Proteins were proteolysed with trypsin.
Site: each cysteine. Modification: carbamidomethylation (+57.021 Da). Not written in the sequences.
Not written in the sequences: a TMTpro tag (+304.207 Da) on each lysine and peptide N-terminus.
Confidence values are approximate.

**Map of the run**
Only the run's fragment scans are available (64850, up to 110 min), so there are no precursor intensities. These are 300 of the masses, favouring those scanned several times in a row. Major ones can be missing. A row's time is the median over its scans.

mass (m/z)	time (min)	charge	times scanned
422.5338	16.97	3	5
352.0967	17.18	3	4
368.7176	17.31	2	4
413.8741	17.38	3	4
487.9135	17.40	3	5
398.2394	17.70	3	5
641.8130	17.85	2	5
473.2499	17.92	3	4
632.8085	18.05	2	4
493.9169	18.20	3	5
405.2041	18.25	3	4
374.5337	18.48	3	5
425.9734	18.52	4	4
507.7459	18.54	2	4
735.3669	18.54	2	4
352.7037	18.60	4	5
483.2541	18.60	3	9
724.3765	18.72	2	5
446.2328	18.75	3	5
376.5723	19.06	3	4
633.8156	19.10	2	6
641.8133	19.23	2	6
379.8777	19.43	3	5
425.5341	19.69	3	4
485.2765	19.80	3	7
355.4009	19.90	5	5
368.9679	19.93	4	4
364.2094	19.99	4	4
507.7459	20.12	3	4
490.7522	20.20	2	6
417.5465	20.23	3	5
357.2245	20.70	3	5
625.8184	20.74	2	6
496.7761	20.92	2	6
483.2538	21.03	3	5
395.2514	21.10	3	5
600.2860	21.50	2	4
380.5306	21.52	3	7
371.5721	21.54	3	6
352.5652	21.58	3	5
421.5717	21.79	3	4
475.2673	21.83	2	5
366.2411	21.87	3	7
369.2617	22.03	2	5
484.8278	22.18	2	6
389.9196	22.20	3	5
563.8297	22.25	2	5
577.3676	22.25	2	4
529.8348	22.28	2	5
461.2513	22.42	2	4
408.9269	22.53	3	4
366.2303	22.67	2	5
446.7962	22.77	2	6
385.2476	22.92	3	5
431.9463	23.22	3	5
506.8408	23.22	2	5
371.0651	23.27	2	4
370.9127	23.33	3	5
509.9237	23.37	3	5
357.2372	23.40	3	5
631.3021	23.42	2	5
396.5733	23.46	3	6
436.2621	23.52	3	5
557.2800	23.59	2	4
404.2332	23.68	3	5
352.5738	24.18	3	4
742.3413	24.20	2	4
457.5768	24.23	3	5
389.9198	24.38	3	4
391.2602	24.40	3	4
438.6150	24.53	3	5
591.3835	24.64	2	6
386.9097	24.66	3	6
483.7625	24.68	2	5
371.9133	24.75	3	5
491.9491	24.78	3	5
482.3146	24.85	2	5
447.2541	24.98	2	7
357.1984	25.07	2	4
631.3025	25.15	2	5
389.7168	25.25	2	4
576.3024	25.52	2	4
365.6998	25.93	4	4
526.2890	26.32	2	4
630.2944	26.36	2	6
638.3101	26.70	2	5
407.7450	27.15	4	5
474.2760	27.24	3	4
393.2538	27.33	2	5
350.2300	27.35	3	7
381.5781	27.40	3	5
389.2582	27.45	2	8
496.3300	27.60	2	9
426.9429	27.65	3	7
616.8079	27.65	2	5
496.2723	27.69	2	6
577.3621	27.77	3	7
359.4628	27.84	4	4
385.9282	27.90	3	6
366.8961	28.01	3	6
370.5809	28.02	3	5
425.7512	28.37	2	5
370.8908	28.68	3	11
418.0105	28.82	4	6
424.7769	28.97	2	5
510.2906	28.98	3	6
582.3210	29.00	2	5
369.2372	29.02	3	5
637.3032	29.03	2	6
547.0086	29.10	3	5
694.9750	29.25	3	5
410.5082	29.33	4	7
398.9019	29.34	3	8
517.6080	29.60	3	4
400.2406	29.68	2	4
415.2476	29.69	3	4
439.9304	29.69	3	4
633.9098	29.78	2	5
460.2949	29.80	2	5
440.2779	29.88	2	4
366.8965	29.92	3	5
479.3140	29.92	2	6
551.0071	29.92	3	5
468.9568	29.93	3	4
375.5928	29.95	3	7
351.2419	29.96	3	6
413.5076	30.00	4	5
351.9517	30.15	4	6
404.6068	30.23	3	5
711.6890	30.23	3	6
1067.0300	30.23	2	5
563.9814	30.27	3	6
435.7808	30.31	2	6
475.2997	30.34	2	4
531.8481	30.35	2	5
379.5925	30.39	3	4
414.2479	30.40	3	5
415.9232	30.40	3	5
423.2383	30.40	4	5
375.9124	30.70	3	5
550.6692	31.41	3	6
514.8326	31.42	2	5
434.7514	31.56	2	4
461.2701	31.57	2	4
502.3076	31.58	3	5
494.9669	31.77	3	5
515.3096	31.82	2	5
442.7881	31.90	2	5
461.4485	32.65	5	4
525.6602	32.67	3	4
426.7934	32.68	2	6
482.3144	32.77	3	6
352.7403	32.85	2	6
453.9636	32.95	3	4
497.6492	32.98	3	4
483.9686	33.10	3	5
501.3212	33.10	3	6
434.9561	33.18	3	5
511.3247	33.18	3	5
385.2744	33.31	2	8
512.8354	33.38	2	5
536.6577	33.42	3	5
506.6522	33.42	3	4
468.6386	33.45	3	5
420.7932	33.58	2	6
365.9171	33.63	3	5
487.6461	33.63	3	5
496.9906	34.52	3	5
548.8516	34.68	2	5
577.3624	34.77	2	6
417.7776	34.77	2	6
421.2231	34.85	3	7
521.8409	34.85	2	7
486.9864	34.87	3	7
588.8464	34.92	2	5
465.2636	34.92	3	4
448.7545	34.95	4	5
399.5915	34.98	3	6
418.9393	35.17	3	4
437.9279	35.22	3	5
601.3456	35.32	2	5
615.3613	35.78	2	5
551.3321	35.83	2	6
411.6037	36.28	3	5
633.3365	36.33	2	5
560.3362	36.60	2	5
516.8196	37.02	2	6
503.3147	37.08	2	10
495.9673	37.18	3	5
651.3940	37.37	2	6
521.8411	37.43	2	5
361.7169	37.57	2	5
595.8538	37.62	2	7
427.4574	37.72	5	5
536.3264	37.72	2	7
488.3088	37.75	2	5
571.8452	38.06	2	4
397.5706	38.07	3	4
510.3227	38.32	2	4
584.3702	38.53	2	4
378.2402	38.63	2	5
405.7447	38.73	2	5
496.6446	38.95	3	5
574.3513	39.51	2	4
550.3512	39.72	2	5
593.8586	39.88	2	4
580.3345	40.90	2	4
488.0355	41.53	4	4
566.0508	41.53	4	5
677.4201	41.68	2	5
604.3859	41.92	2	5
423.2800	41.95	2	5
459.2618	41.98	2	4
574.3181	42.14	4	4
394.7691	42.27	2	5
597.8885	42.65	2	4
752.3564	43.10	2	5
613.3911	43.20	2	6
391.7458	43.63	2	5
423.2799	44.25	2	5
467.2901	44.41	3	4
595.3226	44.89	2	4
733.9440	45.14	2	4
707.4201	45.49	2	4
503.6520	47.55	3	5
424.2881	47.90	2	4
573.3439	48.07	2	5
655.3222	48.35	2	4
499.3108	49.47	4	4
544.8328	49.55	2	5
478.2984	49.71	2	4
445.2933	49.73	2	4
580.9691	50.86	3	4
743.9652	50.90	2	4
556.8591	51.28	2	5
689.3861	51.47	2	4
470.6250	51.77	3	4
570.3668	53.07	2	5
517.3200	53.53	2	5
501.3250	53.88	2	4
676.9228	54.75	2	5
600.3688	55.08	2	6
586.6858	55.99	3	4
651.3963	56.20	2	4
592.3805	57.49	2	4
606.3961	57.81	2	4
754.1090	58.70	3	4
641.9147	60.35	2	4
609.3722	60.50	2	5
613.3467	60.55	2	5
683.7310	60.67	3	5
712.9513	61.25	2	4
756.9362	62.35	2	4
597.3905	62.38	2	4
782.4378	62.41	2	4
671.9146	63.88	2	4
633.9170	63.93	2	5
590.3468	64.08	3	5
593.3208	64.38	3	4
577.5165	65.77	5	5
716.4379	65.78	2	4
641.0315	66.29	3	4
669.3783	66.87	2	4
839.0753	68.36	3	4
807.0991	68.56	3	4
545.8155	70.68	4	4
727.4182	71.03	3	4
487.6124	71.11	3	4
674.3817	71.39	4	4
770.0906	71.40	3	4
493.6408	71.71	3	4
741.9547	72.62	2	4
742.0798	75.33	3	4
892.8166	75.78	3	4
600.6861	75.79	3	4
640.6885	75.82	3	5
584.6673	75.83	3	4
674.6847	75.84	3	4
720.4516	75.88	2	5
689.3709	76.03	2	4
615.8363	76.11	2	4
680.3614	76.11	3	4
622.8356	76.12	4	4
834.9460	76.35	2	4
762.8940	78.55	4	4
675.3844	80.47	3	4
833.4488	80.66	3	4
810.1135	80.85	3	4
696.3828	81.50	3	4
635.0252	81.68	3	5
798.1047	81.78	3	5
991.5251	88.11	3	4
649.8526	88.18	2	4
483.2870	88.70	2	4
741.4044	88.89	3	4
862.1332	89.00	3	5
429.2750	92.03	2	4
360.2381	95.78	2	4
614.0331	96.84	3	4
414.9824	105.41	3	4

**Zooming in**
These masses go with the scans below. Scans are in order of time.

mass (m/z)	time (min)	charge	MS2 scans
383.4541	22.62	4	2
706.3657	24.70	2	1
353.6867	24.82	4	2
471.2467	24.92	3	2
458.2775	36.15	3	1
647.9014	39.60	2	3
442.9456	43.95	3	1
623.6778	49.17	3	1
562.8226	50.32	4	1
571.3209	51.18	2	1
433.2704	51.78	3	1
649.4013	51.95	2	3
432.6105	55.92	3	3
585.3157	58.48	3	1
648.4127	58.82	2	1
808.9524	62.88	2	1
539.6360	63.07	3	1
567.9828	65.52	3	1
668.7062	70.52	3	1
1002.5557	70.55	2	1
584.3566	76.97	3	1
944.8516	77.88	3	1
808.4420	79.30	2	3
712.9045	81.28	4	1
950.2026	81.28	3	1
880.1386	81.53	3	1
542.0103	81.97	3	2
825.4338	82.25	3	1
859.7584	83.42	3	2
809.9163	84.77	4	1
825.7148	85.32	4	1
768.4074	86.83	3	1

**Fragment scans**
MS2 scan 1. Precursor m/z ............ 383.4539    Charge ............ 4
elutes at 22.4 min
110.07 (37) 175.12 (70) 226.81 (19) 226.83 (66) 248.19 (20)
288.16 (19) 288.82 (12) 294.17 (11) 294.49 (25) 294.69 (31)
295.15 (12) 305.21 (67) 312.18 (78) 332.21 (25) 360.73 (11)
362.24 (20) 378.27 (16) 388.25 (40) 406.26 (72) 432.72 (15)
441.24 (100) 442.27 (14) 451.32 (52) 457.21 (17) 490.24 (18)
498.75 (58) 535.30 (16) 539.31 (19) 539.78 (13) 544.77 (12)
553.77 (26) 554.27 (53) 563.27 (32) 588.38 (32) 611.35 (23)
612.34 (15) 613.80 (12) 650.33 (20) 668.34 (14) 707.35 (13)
Top hit: TEDGRENLHR (0.99)
Assignments: 110.07 is imm H | 175.12 is y1 | 294.17 is y2-H2O | 294.49 is y7^3+ | 295.15 is y2-NH3 | 305.21 is whole tag | 312.18 is y2 | 378.27 is a1 | 406.26 is b1 | 432.72 is y7-NH3^2+ | 441.24 is y7^2+ | 457.21 is internal-GREN | 490.24 is y8-NH3^2+ | 498.75 is y8^2+ | 535.30 is b2 | 539.31 is y4 | 544.77 is b7-H2O^2+ | 553.77 is b7^2+ | 554.27 is y9-H2O^2+ | 563.27 is y9^2+ | 650.33 is b3 | 668.34 is y5 | 707.35 is b4

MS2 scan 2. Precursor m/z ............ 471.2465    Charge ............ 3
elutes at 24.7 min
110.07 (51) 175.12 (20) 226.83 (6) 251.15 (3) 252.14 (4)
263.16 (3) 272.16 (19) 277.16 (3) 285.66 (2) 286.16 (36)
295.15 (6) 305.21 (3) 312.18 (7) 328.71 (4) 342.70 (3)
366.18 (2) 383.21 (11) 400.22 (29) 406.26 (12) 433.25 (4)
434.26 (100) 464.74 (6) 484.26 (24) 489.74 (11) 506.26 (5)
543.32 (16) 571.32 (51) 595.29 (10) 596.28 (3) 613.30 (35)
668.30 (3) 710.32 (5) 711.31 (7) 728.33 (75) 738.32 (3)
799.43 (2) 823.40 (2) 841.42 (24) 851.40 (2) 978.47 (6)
Top hit: EHLDETAHR (0.99)
Assignments: 110.07 is imm H | 175.12 is y1 | 251.15 is internal-HL | 277.16 is b2-H2O^2+ | 286.16 is b2^2+ | 295.15 is y2-NH3 | 305.21 is whole tag | 312.18 is y2 | 342.70 is b3^2+ | 383.21 is y3 | 400.22 is b4^2+ | 406.26 is a1 | 434.26 is b1 | 464.74 is b5^2+ | 484.26 is y4 | 489.74 is y8^2+ | 506.26 is b6-H2O^2+ | 543.32 is a2 | 571.32 is b2 | 595.29 is y5-H2O | 596.28 is y5-NH3 | 613.30 is y5 | 710.32 is y6-H2O | 711.31 is y6-NH3 | 728.33 is y6 | 799.43 is b4 | 823.40 is y7-H2O | 841.42 is y7 | 978.47 is y8

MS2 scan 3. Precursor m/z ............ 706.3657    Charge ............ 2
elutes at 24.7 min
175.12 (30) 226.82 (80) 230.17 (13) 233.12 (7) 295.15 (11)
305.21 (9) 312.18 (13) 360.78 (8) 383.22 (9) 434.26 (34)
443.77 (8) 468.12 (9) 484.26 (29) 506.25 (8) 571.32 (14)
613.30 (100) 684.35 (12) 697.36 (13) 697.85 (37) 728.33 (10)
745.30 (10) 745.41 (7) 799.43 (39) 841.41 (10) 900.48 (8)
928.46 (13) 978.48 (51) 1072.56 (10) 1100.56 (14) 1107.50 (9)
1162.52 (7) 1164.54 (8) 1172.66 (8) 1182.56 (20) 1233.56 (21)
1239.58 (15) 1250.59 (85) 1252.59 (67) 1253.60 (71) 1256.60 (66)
Same neutral mass as scan 2, at another charge and at about the same time. Shared peaks include that scan's y1, y2, y3, y4, y5, y6, y7 and y8.
Top hit: EHLDETAHR (0.99)
Assignments: 175.12 is y1 | 295.15 is y2-NH3 | 305.21 is whole tag | 312.18 is y2 | 383.22 is y3 | 434.26 is b1 | 484.26 is y4 | 506.25 is b6-H2O^2+ | 571.32 is b2 | 613.30 is y5 | 697.36 is precursor-H2O^2+ | 697.85 is precursor-NH3^2+ | 728.33 is y6 | 799.43 is b4 | 841.41 is y7 | 928.46 is b5 | 978.48 is y8 | 1072.56 is a7 | 1100.56 is b7

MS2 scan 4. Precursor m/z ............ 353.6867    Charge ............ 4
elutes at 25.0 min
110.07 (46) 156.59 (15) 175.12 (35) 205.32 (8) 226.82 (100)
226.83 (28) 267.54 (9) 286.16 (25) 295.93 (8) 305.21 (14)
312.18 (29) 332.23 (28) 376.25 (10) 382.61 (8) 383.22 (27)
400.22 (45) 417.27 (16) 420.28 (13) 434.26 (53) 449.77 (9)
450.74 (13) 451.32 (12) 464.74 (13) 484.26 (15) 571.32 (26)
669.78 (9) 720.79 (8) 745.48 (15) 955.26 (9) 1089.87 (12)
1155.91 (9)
Same neutral mass as scan 2, at another charge and at about the same time. Recurring here: scan 2's b2, b2^2+, b4^2+, b5^2+, y1, y2, y3 and y4.
Top hit: EHLDETAHR (0.99)
Assignments: 110.07 is imm H | 156.59 is y2^2+ | 175.12 is y1 | 286.16 is b2^2+ | 305.21 is whole tag | 312.18 is y2 | 383.22 is y3 | 400.22 is b4^2+ | 434.26 is b1 | 464.74 is b5^2+ | 484.26 is y4 | 571.32 is b2

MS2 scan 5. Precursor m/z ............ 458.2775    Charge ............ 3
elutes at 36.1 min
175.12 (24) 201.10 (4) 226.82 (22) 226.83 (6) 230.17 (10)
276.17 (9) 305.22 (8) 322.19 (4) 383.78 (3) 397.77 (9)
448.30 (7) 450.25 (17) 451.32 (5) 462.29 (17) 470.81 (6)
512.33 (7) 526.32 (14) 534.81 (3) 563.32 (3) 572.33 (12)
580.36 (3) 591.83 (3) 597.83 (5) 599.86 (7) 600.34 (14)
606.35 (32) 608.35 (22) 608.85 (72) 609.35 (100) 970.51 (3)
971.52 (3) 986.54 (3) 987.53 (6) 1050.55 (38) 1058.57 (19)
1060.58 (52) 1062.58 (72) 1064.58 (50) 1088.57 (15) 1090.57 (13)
Top hit: ADKGAFR (0.25)
Assignments: 175.12 is y1 | 305.22 is whole tag | 322.19 is y2 | 450.25 is y4 | 462.29 is b3^2+ | 526.32 is b5^2+ | 599.86 is b6^2+

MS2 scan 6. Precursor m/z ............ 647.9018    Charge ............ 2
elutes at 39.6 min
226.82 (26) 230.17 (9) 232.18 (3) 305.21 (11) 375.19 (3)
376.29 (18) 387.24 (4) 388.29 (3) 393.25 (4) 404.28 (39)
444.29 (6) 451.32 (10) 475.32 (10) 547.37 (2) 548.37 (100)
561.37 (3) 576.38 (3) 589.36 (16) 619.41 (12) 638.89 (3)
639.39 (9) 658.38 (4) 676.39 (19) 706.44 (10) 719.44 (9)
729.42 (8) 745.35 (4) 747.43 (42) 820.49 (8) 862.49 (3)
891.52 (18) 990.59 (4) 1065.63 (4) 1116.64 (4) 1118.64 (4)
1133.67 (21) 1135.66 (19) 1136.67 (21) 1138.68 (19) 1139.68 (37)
Top hit: VANSAPK (0.99)
Assignments: 305.21 is whole tag | 376.29 is a1 | 404.28 is b1 | 451.32 is y1 | 475.32 is b2 | 548.37 is y2 | 561.37 is a3 | 589.36 is b3 | 619.41 is y3 | 639.39 is precursor-NH3^2+ | 658.38 is b4-H2O | 676.39 is b4 | 706.44 is y4 | 719.44 is a5 | 729.42 is b5-H2O | 747.43 is b5 | 820.49 is y5 | 891.52 is y6

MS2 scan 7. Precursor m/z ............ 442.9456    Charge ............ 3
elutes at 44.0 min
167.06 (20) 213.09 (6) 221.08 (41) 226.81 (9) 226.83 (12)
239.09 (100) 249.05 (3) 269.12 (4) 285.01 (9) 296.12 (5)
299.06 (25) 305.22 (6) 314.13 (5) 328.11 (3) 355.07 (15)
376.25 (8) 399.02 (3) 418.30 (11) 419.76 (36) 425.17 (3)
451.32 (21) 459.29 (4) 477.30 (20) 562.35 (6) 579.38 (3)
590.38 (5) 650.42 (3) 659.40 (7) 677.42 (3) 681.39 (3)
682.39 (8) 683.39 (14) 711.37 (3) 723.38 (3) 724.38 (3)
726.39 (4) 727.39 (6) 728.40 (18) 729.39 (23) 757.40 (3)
Top hit: ATISAQK (0.99)
Assignments: 305.22 is whole tag | 376.25 is b1 | 451.32 is y1 | 459.29 is b2-H2O | 477.30 is b2 | 562.35 is y2-NH3 | 579.38 is y2 | 590.38 is b3 | 650.42 is y3 | 659.40 is b4-H2O | 677.42 is b4

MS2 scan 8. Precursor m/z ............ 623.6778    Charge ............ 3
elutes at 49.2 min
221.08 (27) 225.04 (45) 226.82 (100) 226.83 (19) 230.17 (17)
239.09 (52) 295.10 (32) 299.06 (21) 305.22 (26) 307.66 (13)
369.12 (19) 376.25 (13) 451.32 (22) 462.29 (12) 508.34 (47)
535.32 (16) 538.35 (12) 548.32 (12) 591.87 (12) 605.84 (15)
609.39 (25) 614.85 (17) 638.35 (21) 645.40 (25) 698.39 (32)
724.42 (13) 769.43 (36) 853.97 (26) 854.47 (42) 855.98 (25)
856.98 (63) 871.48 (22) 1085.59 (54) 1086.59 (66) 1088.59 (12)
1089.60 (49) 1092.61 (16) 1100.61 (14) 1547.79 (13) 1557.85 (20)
Top hit: MVYAPTQEHGK (0.99)
Assignments: 305.22 is whole tag | 451.32 is y1 | 508.34 is y2 | 535.32 is b2 | 645.40 is y3 | 698.39 is b3 | 769.43 is b4 | 1100.61 is y7

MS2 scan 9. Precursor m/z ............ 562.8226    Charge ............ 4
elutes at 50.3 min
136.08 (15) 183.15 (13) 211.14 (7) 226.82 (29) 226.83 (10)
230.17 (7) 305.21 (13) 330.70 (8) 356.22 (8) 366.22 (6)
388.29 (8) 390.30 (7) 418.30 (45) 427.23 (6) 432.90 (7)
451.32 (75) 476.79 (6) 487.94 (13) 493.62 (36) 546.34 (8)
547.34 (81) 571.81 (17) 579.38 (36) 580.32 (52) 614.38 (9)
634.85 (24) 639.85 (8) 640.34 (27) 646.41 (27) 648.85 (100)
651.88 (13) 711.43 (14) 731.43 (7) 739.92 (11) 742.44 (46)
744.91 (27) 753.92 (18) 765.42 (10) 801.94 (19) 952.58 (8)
Top hit: IEVNGEGRHPLYQK (0.99)
Assignments: 136.08 is imm Y | 183.15 is internal-PL-CO | 211.14 is internal-PL | 305.21 is whole tag | 390.30 is a1 | 418.30 is b1 | 432.90 is b9^3+ | 451.32 is y1 | 476.79 is y5^2+ | 547.34 is b2 | 571.81 is b8-NH3^2+ | 579.38 is y2 | 580.32 is b8^2+ | 639.85 is b9-H2O^2+ | 640.34 is b9-NH3^2+ | 646.41 is b3 | 648.85 is b9^2+ | 651.88 is y8^2+ | 742.44 is y3 | 744.91 is y10^2+ | 753.92 is b11^2+ | 801.94 is y11^2+ | 952.58 is y5

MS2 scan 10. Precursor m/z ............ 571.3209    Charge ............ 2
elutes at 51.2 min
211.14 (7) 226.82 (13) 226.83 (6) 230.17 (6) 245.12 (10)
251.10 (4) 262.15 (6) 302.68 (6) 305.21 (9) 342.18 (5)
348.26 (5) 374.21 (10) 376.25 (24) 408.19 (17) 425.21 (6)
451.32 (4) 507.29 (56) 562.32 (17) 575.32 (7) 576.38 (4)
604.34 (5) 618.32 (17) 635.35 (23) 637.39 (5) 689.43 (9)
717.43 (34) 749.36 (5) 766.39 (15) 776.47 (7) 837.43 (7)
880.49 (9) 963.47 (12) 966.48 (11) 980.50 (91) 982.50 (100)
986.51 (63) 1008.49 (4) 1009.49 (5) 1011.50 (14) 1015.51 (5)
Top hit: AMPIYSR (0.99)
Assignments: 245.12 is y2-NH3 | 262.15 is y2 | 305.21 is whole tag | 342.18 is internal-MPI | 348.26 is a1 | 374.21 is internal-PIY | 376.25 is b1 | 408.19 is y3-NH3 | 425.21 is y3 | 507.29 is b2 | 562.32 is precursor-H2O^2+ | 604.34 is b3 | 618.32 is y5-NH3 | 635.35 is y5 | 689.43 is a4 | 717.43 is b4 | 749.36 is y6-NH3 | 766.39 is y6 | 880.49 is b5

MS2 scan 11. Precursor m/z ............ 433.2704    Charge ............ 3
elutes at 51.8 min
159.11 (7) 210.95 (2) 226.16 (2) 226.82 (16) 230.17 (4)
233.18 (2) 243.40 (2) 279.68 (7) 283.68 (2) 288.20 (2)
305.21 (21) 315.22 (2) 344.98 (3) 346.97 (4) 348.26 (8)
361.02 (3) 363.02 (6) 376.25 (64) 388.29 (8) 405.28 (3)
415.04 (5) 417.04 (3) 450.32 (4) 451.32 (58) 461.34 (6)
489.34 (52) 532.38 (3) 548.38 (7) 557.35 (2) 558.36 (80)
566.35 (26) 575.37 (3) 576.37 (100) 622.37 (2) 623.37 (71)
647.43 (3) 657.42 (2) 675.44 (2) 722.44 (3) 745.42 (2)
Top hit: AISVGDK (0.95)
Assignments: 226.16 is y1^2+ | 283.68 is y2^2+ | 305.21 is whole tag | 348.26 is a1 | 376.25 is b1 | 451.32 is y1 | 461.34 is a2 | 489.34 is b2 | 548.38 is a3 | 558.36 is b3-H2O | 566.35 is y2 | 576.37 is b3 | 623.37 is y3 | 657.42 is b4-H2O | 675.44 is b4 | 722.44 is y4

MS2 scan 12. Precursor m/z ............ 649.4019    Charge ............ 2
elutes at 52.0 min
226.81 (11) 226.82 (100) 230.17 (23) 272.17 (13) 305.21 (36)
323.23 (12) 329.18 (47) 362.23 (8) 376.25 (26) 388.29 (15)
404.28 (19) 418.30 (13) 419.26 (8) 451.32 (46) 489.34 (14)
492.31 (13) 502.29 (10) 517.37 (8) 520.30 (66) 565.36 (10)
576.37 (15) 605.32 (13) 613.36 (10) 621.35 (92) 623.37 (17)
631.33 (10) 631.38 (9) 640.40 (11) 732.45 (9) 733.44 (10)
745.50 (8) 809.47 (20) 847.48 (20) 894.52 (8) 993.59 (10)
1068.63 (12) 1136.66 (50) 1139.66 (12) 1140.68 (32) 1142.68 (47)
The same neutral mass as scan 11, at another charge and at about the same time. The peaks in common include that scan's b1, b2, b3, y1 and y3.
Top hit: AISVGDK (0.98)
Assignments: 305.21 is whole tag | 376.25 is b1 | 451.32 is y1 | 489.34 is b2 | 576.37 is b3 | 623.37 is y3 | 640.40 is precursor-H2O^2+ | 732.45 is b5 | 809.47 is y5 | 847.48 is b6

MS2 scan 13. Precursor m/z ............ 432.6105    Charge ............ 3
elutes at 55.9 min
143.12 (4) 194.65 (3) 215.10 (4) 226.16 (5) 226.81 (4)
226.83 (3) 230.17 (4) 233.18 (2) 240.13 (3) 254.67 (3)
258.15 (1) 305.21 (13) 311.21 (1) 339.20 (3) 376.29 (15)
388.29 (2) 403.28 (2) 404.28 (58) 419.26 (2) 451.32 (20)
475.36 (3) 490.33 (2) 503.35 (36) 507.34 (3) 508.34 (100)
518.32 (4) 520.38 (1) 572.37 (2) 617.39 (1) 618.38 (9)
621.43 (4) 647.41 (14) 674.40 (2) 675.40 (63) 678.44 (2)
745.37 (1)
Top hit: VVN[Deamidated]GLGK (0.99)
Assignments: 215.10 is internal-VN[Deamidated] | 226.16 is y1^2+ | 254.67 is y2^2+ | 305.21 is whole tag | 311.21 is y3^2+ | 376.29 is a1 | 404.28 is b1 | 451.32 is y1 | 475.36 is a2 | 490.33 is y2-H2O | 503.35 is b2 | 508.34 is y2 | 618.38 is b3 | 621.43 is y3 | 647.41 is a4 | 675.40 is b4 | 678.44 is y4

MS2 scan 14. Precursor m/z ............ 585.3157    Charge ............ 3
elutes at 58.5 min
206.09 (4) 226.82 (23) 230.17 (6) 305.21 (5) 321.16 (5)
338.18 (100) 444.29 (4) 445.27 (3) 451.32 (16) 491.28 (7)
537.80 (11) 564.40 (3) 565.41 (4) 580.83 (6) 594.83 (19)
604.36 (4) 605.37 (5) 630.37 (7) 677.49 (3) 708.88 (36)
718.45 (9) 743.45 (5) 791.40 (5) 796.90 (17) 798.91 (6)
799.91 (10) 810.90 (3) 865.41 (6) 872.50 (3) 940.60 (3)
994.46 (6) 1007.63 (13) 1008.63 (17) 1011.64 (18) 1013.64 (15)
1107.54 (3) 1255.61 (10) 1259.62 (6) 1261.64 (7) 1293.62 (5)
Top hit: RWLEANNIDYR (0.99)
Assignments: 305.21 is whole tag | 321.16 is y2-NH3 | 338.18 is y2 | 445.27 is b4^2+ | 537.80 is b6^2+ | 594.83 is b7^2+ | 630.37 is b2-NH3 | 708.88 is b9^2+ | 743.45 is b3-NH3 | 865.41 is y7 | 872.50 is b4-NH3 | 994.46 is y8 | 1107.54 is y9 | 1293.62 is y10

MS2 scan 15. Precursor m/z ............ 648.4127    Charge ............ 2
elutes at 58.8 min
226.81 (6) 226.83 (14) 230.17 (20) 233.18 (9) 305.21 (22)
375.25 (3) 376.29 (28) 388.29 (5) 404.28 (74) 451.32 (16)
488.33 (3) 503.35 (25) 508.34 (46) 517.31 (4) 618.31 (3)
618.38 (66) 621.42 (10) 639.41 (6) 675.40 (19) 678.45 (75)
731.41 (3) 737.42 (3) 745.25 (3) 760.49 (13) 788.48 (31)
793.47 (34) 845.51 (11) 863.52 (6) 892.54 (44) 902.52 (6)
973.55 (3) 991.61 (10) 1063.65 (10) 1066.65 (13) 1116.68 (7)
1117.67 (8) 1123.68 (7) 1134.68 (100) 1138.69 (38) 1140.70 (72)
Same neutral mass as scan 13, in a different charge state, but 3 min later. The peaks in common include that scan's b1, b2, b3, b4, y1, y2, y3 and y4.
Top hit: VVN[Deamidated]GLGK (0.99)
Assignments: 305.21 is whole tag | 376.29 is a1 | 404.28 is b1 | 451.32 is y1 | 503.35 is b2 | 508.34 is y2 | 618.38 is b3 | 621.42 is y3 | 639.41 is precursor-H2O^2+ | 675.40 is b4 | 678.45 is y4 | 760.49 is a5 | 788.48 is b5 | 793.47 is y5 | 845.51 is b6 | 892.54 is y6

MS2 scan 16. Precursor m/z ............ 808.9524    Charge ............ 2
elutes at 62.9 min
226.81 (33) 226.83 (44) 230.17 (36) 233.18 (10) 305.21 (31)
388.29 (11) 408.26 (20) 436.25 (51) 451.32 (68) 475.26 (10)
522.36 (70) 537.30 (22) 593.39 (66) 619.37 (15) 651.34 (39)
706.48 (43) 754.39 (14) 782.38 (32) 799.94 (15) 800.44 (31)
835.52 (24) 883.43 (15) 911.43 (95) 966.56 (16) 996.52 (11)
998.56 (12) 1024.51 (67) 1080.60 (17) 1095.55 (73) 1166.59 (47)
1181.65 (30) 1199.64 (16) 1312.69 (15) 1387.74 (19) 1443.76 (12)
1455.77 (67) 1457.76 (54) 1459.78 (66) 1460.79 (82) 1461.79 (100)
Top hit: MTNMELAAK (0.99)
Assignments: 305.21 is whole tag | 408.26 is a1 | 436.25 is b1 | 451.32 is y1 | 522.36 is y2 | 537.30 is b2 | 593.39 is y3 | 651.34 is b3 | 706.48 is y4 | 754.39 is a4 | 782.38 is b4 | 799.94 is precursor-H2O^2+ | 800.44 is precursor-NH3^2+ | 835.52 is y5 | 883.43 is a5 | 911.43 is b5 | 966.56 is y6 | 996.52 is a6 | 1024.51 is b6 | 1080.60 is y7 | 1095.55 is b7 | 1166.59 is b8 | 1181.65 is y8

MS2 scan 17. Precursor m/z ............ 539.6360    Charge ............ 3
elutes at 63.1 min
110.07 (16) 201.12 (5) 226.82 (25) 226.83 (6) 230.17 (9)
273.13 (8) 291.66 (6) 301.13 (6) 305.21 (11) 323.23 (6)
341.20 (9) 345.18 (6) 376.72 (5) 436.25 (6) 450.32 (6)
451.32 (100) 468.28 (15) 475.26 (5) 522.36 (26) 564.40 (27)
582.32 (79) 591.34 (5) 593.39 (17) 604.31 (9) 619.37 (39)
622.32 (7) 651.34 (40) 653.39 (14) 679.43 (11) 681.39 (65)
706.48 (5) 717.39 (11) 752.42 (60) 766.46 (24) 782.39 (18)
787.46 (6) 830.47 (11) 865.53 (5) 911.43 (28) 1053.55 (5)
The same neutral mass as scan 16, at another charge and at about the same time. Recurring here: that scan's b1, b3, b4, b5, y1, y2, y3 and y4.
Top hit: MTNMELAAK (0.99)
Assignments: 305.21 is whole tag | 436.25 is b1 | 451.32 is y1 | 522.36 is y2 | 582.32 is y8-H2O^2+ | 593.39 is y3 | 651.34 is b3 | 706.48 is y4 | 782.39 is b4 | 911.43 is b5
Probably co-isolated: YNVAVSDIK (3+, m/z 539.65): 564.40 is y2 | 679.43 is y3 | 681.39 is b3 | 752.42 is b4 | 766.46 is y4 | 865.53 is y5 | 1053.55 is b7

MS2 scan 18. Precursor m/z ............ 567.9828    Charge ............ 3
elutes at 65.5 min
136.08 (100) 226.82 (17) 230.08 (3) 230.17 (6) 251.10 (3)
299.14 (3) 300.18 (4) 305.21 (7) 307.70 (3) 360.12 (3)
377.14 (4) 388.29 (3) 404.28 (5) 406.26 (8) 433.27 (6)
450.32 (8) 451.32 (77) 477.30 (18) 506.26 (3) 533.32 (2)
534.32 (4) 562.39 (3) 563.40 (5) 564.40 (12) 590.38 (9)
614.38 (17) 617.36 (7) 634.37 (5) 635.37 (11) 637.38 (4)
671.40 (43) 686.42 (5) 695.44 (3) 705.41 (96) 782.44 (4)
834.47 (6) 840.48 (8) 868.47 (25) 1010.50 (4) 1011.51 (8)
Top hit: TALDYYGYK (0.99)
Assignments: 136.08 is imm Y | 305.21 is whole tag | 307.70 is y2^2+ | 406.26 is b1 | 451.32 is y1 | 477.30 is b2 | 562.39 is a3 | 590.38 is b3 | 614.38 is y2 | 671.40 is y3 | 705.41 is b4 | 834.47 is y4 | 840.48 is a5 | 868.47 is b5

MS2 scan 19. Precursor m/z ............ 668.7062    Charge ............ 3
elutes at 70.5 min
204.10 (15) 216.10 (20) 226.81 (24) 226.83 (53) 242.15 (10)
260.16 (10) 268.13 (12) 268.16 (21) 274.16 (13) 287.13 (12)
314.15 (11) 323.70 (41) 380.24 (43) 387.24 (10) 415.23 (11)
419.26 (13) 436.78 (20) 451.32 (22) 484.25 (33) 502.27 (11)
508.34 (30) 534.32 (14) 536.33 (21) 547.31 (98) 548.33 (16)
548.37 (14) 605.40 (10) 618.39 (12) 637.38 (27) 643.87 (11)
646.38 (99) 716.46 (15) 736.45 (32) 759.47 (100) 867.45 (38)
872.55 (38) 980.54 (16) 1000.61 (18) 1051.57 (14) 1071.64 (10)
Top hit: NQVLLQANTSVLSQAN (0.99)
Assignments: 204.10 is y2 | 287.13 is internal-ANT | 314.15 is y3-H2O | 419.26 is b1 | 547.31 is b2 | 618.39 is a3 | 646.38 is b3 | 759.47 is b4 | 872.55 is b5 | 1000.61 is b6 | 1071.64 is b7

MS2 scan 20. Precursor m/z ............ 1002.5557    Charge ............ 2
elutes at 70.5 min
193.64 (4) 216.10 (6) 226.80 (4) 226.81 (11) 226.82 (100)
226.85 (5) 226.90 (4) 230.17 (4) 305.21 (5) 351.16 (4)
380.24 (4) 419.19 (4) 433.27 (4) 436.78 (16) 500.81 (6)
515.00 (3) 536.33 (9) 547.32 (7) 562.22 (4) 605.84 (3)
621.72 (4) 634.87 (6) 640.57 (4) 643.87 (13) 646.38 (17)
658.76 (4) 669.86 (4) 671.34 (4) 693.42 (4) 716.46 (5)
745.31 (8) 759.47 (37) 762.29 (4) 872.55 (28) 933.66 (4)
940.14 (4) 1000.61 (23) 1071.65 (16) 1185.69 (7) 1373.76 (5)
The same neutral mass as scan 19, in a different charge state and at about the same time. Shared peaks include that scan's b2, b3, b4, b5, b6 and b7.
Top hit: NQVLLQANTSVLSQAN (0.98)
Assignments: 305.21 is whole tag | 419.19 is y4 | 547.32 is b2 | 646.38 is b3 | 759.47 is b4 | 872.55 is b5 | 1000.61 is b6 | 1071.65 is b7 | 1185.69 is b8 | 1373.76 is b10

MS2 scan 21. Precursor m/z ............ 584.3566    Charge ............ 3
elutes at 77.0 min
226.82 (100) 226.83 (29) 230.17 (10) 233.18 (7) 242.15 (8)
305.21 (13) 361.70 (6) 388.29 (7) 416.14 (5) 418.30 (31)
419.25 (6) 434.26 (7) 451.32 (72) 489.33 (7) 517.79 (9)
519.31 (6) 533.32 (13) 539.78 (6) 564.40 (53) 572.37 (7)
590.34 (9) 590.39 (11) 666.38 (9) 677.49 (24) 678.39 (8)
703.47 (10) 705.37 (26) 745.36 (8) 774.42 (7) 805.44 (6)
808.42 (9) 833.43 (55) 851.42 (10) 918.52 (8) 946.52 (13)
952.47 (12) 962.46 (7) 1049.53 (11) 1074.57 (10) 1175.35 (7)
Top hit: LN[Deamidated]GDQLQILK (0.99)
Assignments: 242.15 is internal-QL | 305.21 is whole tag | 416.14 is internal-N[Deamidated]GDQ | 418.30 is b1 | 451.32 is y1 | 533.32 is b2 | 564.40 is y2 | 677.49 is y3 | 705.37 is b4 | 805.44 is a5 | 833.43 is b5 | 918.52 is a6 | 946.52 is b6 | 1074.57 is b7

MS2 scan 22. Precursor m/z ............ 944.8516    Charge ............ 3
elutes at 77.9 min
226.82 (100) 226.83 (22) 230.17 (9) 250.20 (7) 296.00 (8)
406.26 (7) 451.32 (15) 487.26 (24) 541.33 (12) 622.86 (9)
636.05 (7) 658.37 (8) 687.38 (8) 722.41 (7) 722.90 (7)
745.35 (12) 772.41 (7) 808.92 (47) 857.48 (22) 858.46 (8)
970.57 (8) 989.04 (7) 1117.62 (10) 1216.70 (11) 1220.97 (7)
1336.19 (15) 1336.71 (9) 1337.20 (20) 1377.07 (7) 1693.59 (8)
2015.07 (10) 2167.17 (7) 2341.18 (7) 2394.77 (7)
Top hit: TGKGEYAEGDVFLGLTVPQSR (0.99)
Assignments: 406.26 is b1 | 487.26 is y4 | 541.33 is b5^2+ | 622.86 is b6^2+ | 658.37 is b7^2+ | 687.38 is y6 | 722.90 is b8^2+ | 808.92 is b10^2+ | 857.48 is y8 | 858.46 is b11^2+ | 970.57 is y9 | 1117.62 is y10 | 1216.70 is y11 | 2015.07 is b14-H2O

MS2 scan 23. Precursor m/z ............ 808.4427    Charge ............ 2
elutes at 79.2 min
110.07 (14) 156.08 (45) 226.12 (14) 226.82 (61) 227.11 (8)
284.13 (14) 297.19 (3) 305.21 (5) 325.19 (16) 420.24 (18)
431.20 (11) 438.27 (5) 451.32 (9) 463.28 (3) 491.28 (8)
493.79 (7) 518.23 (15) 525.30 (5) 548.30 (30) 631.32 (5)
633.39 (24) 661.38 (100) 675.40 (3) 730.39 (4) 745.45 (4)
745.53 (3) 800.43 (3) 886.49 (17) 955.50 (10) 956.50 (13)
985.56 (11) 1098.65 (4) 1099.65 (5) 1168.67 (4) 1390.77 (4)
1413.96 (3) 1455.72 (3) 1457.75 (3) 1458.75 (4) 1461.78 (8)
Top hit: DAGIPQVLSFGAH (0.99)
Assignments: 110.07 is imm H | 156.08 is y1 | 226.12 is internal-PQ | 227.11 is y2 | 284.13 is y3 | 305.21 is whole tag | 325.19 is internal-PQV | 420.24 is b1 | 431.20 is y4 | 438.27 is internal-IPQV | 463.28 is a2 | 491.28 is b2 | 518.23 is y5 | 525.30 is internal-PQVLS | 548.30 is b3 | 631.32 is y6 | 633.39 is a4 | 661.38 is b4 | 730.39 is y7 | 886.49 is b6 | 955.50 is y9 | 985.56 is b7 | 1098.65 is b8

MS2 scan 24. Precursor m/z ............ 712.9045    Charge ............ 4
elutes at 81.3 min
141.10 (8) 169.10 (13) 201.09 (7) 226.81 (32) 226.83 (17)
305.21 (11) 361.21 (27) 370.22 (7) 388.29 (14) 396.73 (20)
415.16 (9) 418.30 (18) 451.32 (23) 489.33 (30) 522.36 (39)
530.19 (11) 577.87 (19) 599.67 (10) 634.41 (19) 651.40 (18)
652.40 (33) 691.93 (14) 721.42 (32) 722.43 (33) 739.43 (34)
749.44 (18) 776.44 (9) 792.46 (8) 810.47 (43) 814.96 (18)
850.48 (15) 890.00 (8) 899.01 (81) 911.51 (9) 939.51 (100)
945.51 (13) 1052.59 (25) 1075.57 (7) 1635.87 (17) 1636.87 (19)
Top hit: LAYSAELPAMDDLKAEAK (0.99)
Assignments: 141.10 is internal-PA-CO | 169.10 is internal-PA | 201.09 is internal-AE | 305.21 is whole tag | 415.16 is internal-PAMD | 418.30 is b1 | 451.32 is y1 | 489.33 is b2 | 522.36 is y2 | 530.19 is internal-PAMDD | 577.87 is y5^2+ | 599.67 is y11^3+ | 634.41 is y6^2+ | 651.40 is y3 | 652.40 is b3 | 691.93 is y7^2+ | 721.42 is b4-H2O | 722.43 is y4 | 739.43 is b4 | 749.44 is y8^2+ | 776.44 is internal-DDLK | 792.46 is b5-H2O | 810.47 is b5 | 814.96 is y9^2+ | 850.48 is y10^2+ | 890.00 is y11-H2O^2+ | 899.01 is y11^2+ | 911.51 is a6 | 939.51 is b6 | 1052.59 is b7

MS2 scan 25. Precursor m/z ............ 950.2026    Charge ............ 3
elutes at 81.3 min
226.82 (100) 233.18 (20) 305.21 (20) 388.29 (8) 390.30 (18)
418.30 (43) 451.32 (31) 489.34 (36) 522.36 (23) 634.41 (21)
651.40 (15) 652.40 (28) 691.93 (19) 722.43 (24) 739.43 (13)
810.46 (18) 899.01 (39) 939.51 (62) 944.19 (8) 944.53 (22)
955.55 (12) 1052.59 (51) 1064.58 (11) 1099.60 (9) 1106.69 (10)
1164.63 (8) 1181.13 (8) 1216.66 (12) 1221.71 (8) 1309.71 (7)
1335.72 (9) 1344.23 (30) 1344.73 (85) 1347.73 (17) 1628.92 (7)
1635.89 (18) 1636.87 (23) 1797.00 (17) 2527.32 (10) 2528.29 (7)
The same neutral mass as scan 24, at another charge and at about the same time. Shared peaks include scan 24's b7, y1, y2, y3, y4, y6^2+, y7^2+ and y11^2+.
Top hit: LAYSAELPAMDDLKAEAK (0.99)
Assignments: 305.21 is whole tag | 390.30 is a1 | 418.30 is b1 | 451.32 is y1 | 489.34 is b2 | 522.36 is y2 | 634.41 is y6^2+ | 651.40 is y3 | 652.40 is b3 | 691.93 is y7^2+ | 722.43 is y4 | 739.43 is b4 | 810.46 is b5 | 899.01 is y11^2+ | 939.51 is b6 | 944.19 is precursor-H2O^3+ | 944.53 is precursor-NH3^3+ | 955.55 is y12^2+ | 1052.59 is b7 | 1099.60 is b15^2+ | 1628.92 is y9 | 1797.00 is y11

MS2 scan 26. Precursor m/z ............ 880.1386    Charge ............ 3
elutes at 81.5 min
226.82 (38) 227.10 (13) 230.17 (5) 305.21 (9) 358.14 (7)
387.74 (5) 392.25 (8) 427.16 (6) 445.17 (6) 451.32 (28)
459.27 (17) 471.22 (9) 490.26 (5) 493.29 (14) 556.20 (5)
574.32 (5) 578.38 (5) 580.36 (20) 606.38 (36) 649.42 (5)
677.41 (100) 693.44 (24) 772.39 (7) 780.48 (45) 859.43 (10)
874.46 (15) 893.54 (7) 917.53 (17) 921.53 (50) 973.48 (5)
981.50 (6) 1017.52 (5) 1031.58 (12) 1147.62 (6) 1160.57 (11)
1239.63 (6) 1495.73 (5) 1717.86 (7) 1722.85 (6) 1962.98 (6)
Top hit: STLAPFPEMSELNHSLEK (0.99)
Assignments: 227.10 is internal-PE | 305.21 is whole tag | 358.14 is internal-PEM | 392.25 is b1 | 445.17 is internal-PEMS | 451.32 is y1 | 459.27 is y5^2+ | 471.22 is internal-PFPE | 493.29 is b2 | 578.38 is a3 | 580.36 is y2 | 606.38 is b3 | 649.42 is a4 | 677.41 is b4 | 693.44 is y3 | 780.48 is y4 | 859.43 is y12^2+ | 874.46 is precursor-NH3^3+ | 893.54 is a6 | 917.53 is y5 | 921.53 is b6 | 973.48 is b15^2+ | 981.50 is y14^2+ | 1031.58 is y6 | 1147.62 is b8 | 1717.86 is y12

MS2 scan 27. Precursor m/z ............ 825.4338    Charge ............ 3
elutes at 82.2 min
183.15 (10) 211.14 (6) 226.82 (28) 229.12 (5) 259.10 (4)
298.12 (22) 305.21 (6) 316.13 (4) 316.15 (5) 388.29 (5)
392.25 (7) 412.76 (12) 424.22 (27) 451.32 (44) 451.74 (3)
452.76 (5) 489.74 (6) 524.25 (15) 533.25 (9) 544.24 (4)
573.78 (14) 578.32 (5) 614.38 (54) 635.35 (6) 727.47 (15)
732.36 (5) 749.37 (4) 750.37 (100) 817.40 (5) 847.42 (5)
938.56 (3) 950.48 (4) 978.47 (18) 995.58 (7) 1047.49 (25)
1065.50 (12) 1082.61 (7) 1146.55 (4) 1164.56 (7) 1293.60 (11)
Top hit: SWGDPMSVEVSGNPLYK (0.99)
Assignments: 183.15 is internal-PL-CO | 211.14 is internal-PL | 229.12 is internal-VE | 259.10 is internal-SGN | 298.12 is internal-PMS-H2O | 305.21 is whole tag | 316.13 is internal-PMS | 316.15 is internal-SVE | 392.25 is b1 | 412.76 is y4^2+ | 451.32 is y1 | 544.24 is internal-PMSVE | 578.32 is b2 | 614.38 is y2 | 635.35 is b3 | 727.47 is y3 | 732.36 is b4-H2O | 750.37 is b4 | 847.42 is b5 | 938.56 is y5 | 950.48 is a6 | 978.47 is b6 | 995.58 is y6 | 1047.49 is b7-H2O | 1065.50 is b7 | 1082.61 is y7 | 1146.55 is b8-H2O | 1164.56 is b8 | 1293.60 is b9

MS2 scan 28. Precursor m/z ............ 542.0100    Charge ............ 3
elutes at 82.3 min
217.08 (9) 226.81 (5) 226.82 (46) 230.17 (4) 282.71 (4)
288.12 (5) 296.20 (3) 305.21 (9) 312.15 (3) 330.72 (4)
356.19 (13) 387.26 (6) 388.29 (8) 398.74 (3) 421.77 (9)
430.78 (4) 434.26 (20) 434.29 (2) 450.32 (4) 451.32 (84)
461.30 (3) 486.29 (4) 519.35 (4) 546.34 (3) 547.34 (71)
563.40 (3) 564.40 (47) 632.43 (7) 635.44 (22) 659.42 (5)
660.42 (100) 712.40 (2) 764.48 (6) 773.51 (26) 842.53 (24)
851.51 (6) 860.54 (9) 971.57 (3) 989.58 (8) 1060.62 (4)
Top hit: ELILSEALK (0.99)
Assignments: 217.08 is internal-SE | 282.71 is y2^2+ | 288.12 is internal-SEA | 305.21 is whole tag | 434.26 is b1 | 434.29 is y1-NH3 | 451.32 is y1 | 519.35 is a2 | 547.34 is b2 | 564.40 is y2 | 632.43 is a3 | 635.44 is y3 | 660.42 is b3 | 764.48 is y4 | 773.51 is b4 | 842.53 is b5-H2O | 851.51 is y5 | 860.54 is b5 | 971.57 is b6-H2O | 989.58 is b6 | 1060.62 is b7

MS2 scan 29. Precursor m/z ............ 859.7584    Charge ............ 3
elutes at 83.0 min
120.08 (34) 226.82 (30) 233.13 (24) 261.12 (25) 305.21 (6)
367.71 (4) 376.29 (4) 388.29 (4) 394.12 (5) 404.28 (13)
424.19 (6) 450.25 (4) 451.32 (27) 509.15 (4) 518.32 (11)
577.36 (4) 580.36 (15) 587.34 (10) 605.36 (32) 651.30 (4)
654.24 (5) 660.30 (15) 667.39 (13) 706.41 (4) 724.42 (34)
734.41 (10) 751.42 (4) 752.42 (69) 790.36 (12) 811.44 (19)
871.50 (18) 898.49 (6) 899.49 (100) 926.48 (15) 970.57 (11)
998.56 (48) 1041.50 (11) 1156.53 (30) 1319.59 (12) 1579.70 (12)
Top hit: VNSFFVPYYN[Deamidated]DDSGSEK (0.99)
Assignments: 120.08 is imm F | 233.13 is internal-PY-CO | 261.12 is internal-PY | 305.21 is whole tag | 376.29 is a1 | 394.12 is internal-YN[Deamidated]D | 404.28 is b1 | 424.19 is internal-PYY | 451.32 is y1 | 509.15 is internal-YN[Deamidated]DD | 518.32 is b2 | 577.36 is a3 | 580.36 is y2 | 587.34 is b3-H2O | 605.36 is b3 | 651.30 is y9-H2O^2+ | 654.24 is internal-PYYN[Deamidated]D | 660.30 is y9^2+ | 667.39 is y3 | 706.41 is y4-H2O | 724.42 is y4 | 734.41 is b4-H2O | 752.42 is b4 | 790.36 is y11^2+ | 811.44 is y5 | 871.50 is a5 | 899.49 is b5 | 926.48 is y6 | 970.57 is a6 | 998.56 is b6 | 1041.50 is y7 | 1156.53 is y8 | 1319.59 is y9 | 1579.70 is y11

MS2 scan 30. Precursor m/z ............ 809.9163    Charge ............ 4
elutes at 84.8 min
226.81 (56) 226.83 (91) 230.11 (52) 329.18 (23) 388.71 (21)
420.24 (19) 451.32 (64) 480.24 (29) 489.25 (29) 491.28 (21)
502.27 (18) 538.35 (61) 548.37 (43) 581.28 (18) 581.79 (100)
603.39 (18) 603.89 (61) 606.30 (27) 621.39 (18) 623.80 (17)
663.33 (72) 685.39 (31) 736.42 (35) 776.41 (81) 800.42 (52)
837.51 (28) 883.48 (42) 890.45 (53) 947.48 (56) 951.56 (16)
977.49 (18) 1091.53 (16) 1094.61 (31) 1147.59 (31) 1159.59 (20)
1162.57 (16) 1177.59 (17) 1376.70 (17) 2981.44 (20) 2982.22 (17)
Top hit: DAN[Deamidated]GINSNATSASLQLTQTLFDMSK (0.90)
Assignments: 329.18 is internal-SLQ | 420.24 is b1 | 451.32 is y1 | 491.28 is b2 | 538.35 is y2 | 606.30 is b3 | 663.33 is b4 | 776.41 is b5 | 890.45 is b6 | 977.49 is b7 | 1091.53 is b8 | 1162.57 is b9

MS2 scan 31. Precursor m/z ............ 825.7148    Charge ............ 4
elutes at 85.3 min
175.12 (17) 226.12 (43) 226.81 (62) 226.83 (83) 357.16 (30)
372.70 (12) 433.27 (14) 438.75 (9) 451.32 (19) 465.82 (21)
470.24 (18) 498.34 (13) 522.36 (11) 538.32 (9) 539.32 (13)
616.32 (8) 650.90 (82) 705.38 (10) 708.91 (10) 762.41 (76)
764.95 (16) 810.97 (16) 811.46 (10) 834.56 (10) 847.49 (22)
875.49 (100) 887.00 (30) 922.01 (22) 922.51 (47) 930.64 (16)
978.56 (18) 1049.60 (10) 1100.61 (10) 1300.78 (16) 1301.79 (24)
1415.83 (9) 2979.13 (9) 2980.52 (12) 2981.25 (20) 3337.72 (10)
Top hit: QAGGSGIPQMLIANELDPASDKPLIR (0.99)
Assignments: 175.12 is y1 | 226.12 is internal-PQ | 357.16 is internal-PQM | 433.27 is b1 | 465.82 is y5^2+ | 470.24 is internal-IPQM | 498.34 is y4 | 650.90 is y9^2+ | 705.38 is b5 | 762.41 is b6 | 764.95 is y11^2+ | 847.49 is a7 | 875.49 is b7 | 922.01 is y14^2+ | 922.51 is y14^2+ isotope | 930.64 is y5 | 978.56 is y15^2+ | 1100.61 is b9 | 1300.78 is y9 | 1301.79 is y9 isotope | 1415.83 is y10

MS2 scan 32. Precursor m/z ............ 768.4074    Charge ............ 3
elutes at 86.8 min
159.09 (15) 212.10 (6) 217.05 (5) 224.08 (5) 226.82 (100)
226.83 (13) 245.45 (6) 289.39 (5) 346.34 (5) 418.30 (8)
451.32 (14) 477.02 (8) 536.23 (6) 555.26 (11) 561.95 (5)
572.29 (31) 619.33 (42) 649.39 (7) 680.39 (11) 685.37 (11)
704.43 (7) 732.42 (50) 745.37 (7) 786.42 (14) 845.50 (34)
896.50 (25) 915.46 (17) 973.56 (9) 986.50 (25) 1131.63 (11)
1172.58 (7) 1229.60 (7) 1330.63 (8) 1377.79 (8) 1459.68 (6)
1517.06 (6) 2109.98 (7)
Top hit: EANLLQTGWAETLPNWR (0.99)
Assignments: 159.09 is imm W | 212.10 is internal-PN | 555.26 is y4-NH3 | 572.29 is y4 | 619.33 is b3 | 685.37 is y5 | 704.43 is a4 | 732.42 is b4 | 786.42 is y6 | 845.50 is b5 | 915.46 is y7 | 973.56 is b6 | 986.50 is y8 | 1131.63 is b8 | 1172.58 is y9 | 1229.60 is y10 | 1330.63 is y11

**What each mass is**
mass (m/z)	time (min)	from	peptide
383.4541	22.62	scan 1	TEDGRENLHR
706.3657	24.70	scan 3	EHLDETAHR
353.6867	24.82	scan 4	EHLDETAHR
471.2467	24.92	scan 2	EHLDETAHR
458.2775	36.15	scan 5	ADKGAFR (only a guess)
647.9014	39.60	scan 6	VANSAPK
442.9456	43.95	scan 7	ATISAQK
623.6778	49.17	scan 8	MVYAPTQEHGK
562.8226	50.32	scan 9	IEVNGEGRHPLYQK
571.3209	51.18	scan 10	AMPIYSR
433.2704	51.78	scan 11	AISVGDK
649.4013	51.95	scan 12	AISVGDK
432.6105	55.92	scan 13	VVN[Deamidated]GLGK
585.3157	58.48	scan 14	RWLEANNIDYR
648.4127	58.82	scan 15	VVN[Deamidated]GLGK
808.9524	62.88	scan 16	MTNMELAAK
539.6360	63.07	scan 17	MTNMELAAK
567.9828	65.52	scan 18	TALDYYGYK
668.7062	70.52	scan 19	NQVLLQANTSVLSQAN
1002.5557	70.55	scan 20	NQVLLQANTSVLSQAN
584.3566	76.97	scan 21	LN[Deamidated]GDQLQILK
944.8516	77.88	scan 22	TGKGEYAEGDVFLGLTVPQSR
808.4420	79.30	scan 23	DAGIPQVLSFGAH
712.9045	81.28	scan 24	LAYSAELPAMDDLKAEAK
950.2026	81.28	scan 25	LAYSAELPAMDDLKAEAK
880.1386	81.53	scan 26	STLAPFPEMSELNHSLEK
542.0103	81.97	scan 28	ELILSEALK
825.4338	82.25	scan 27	SWGDPMSVEVSGNPLYK
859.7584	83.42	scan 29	VNSFFVPYYN[Deamidated]DDSGSEK
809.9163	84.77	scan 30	DAN[Deamidated]GINSNATSASLQLTQTLFDMSK
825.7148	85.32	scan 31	QAGGSGIPQMLIANELDPASDKPLIR
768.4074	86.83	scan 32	EANLLQTGWAETLPNWR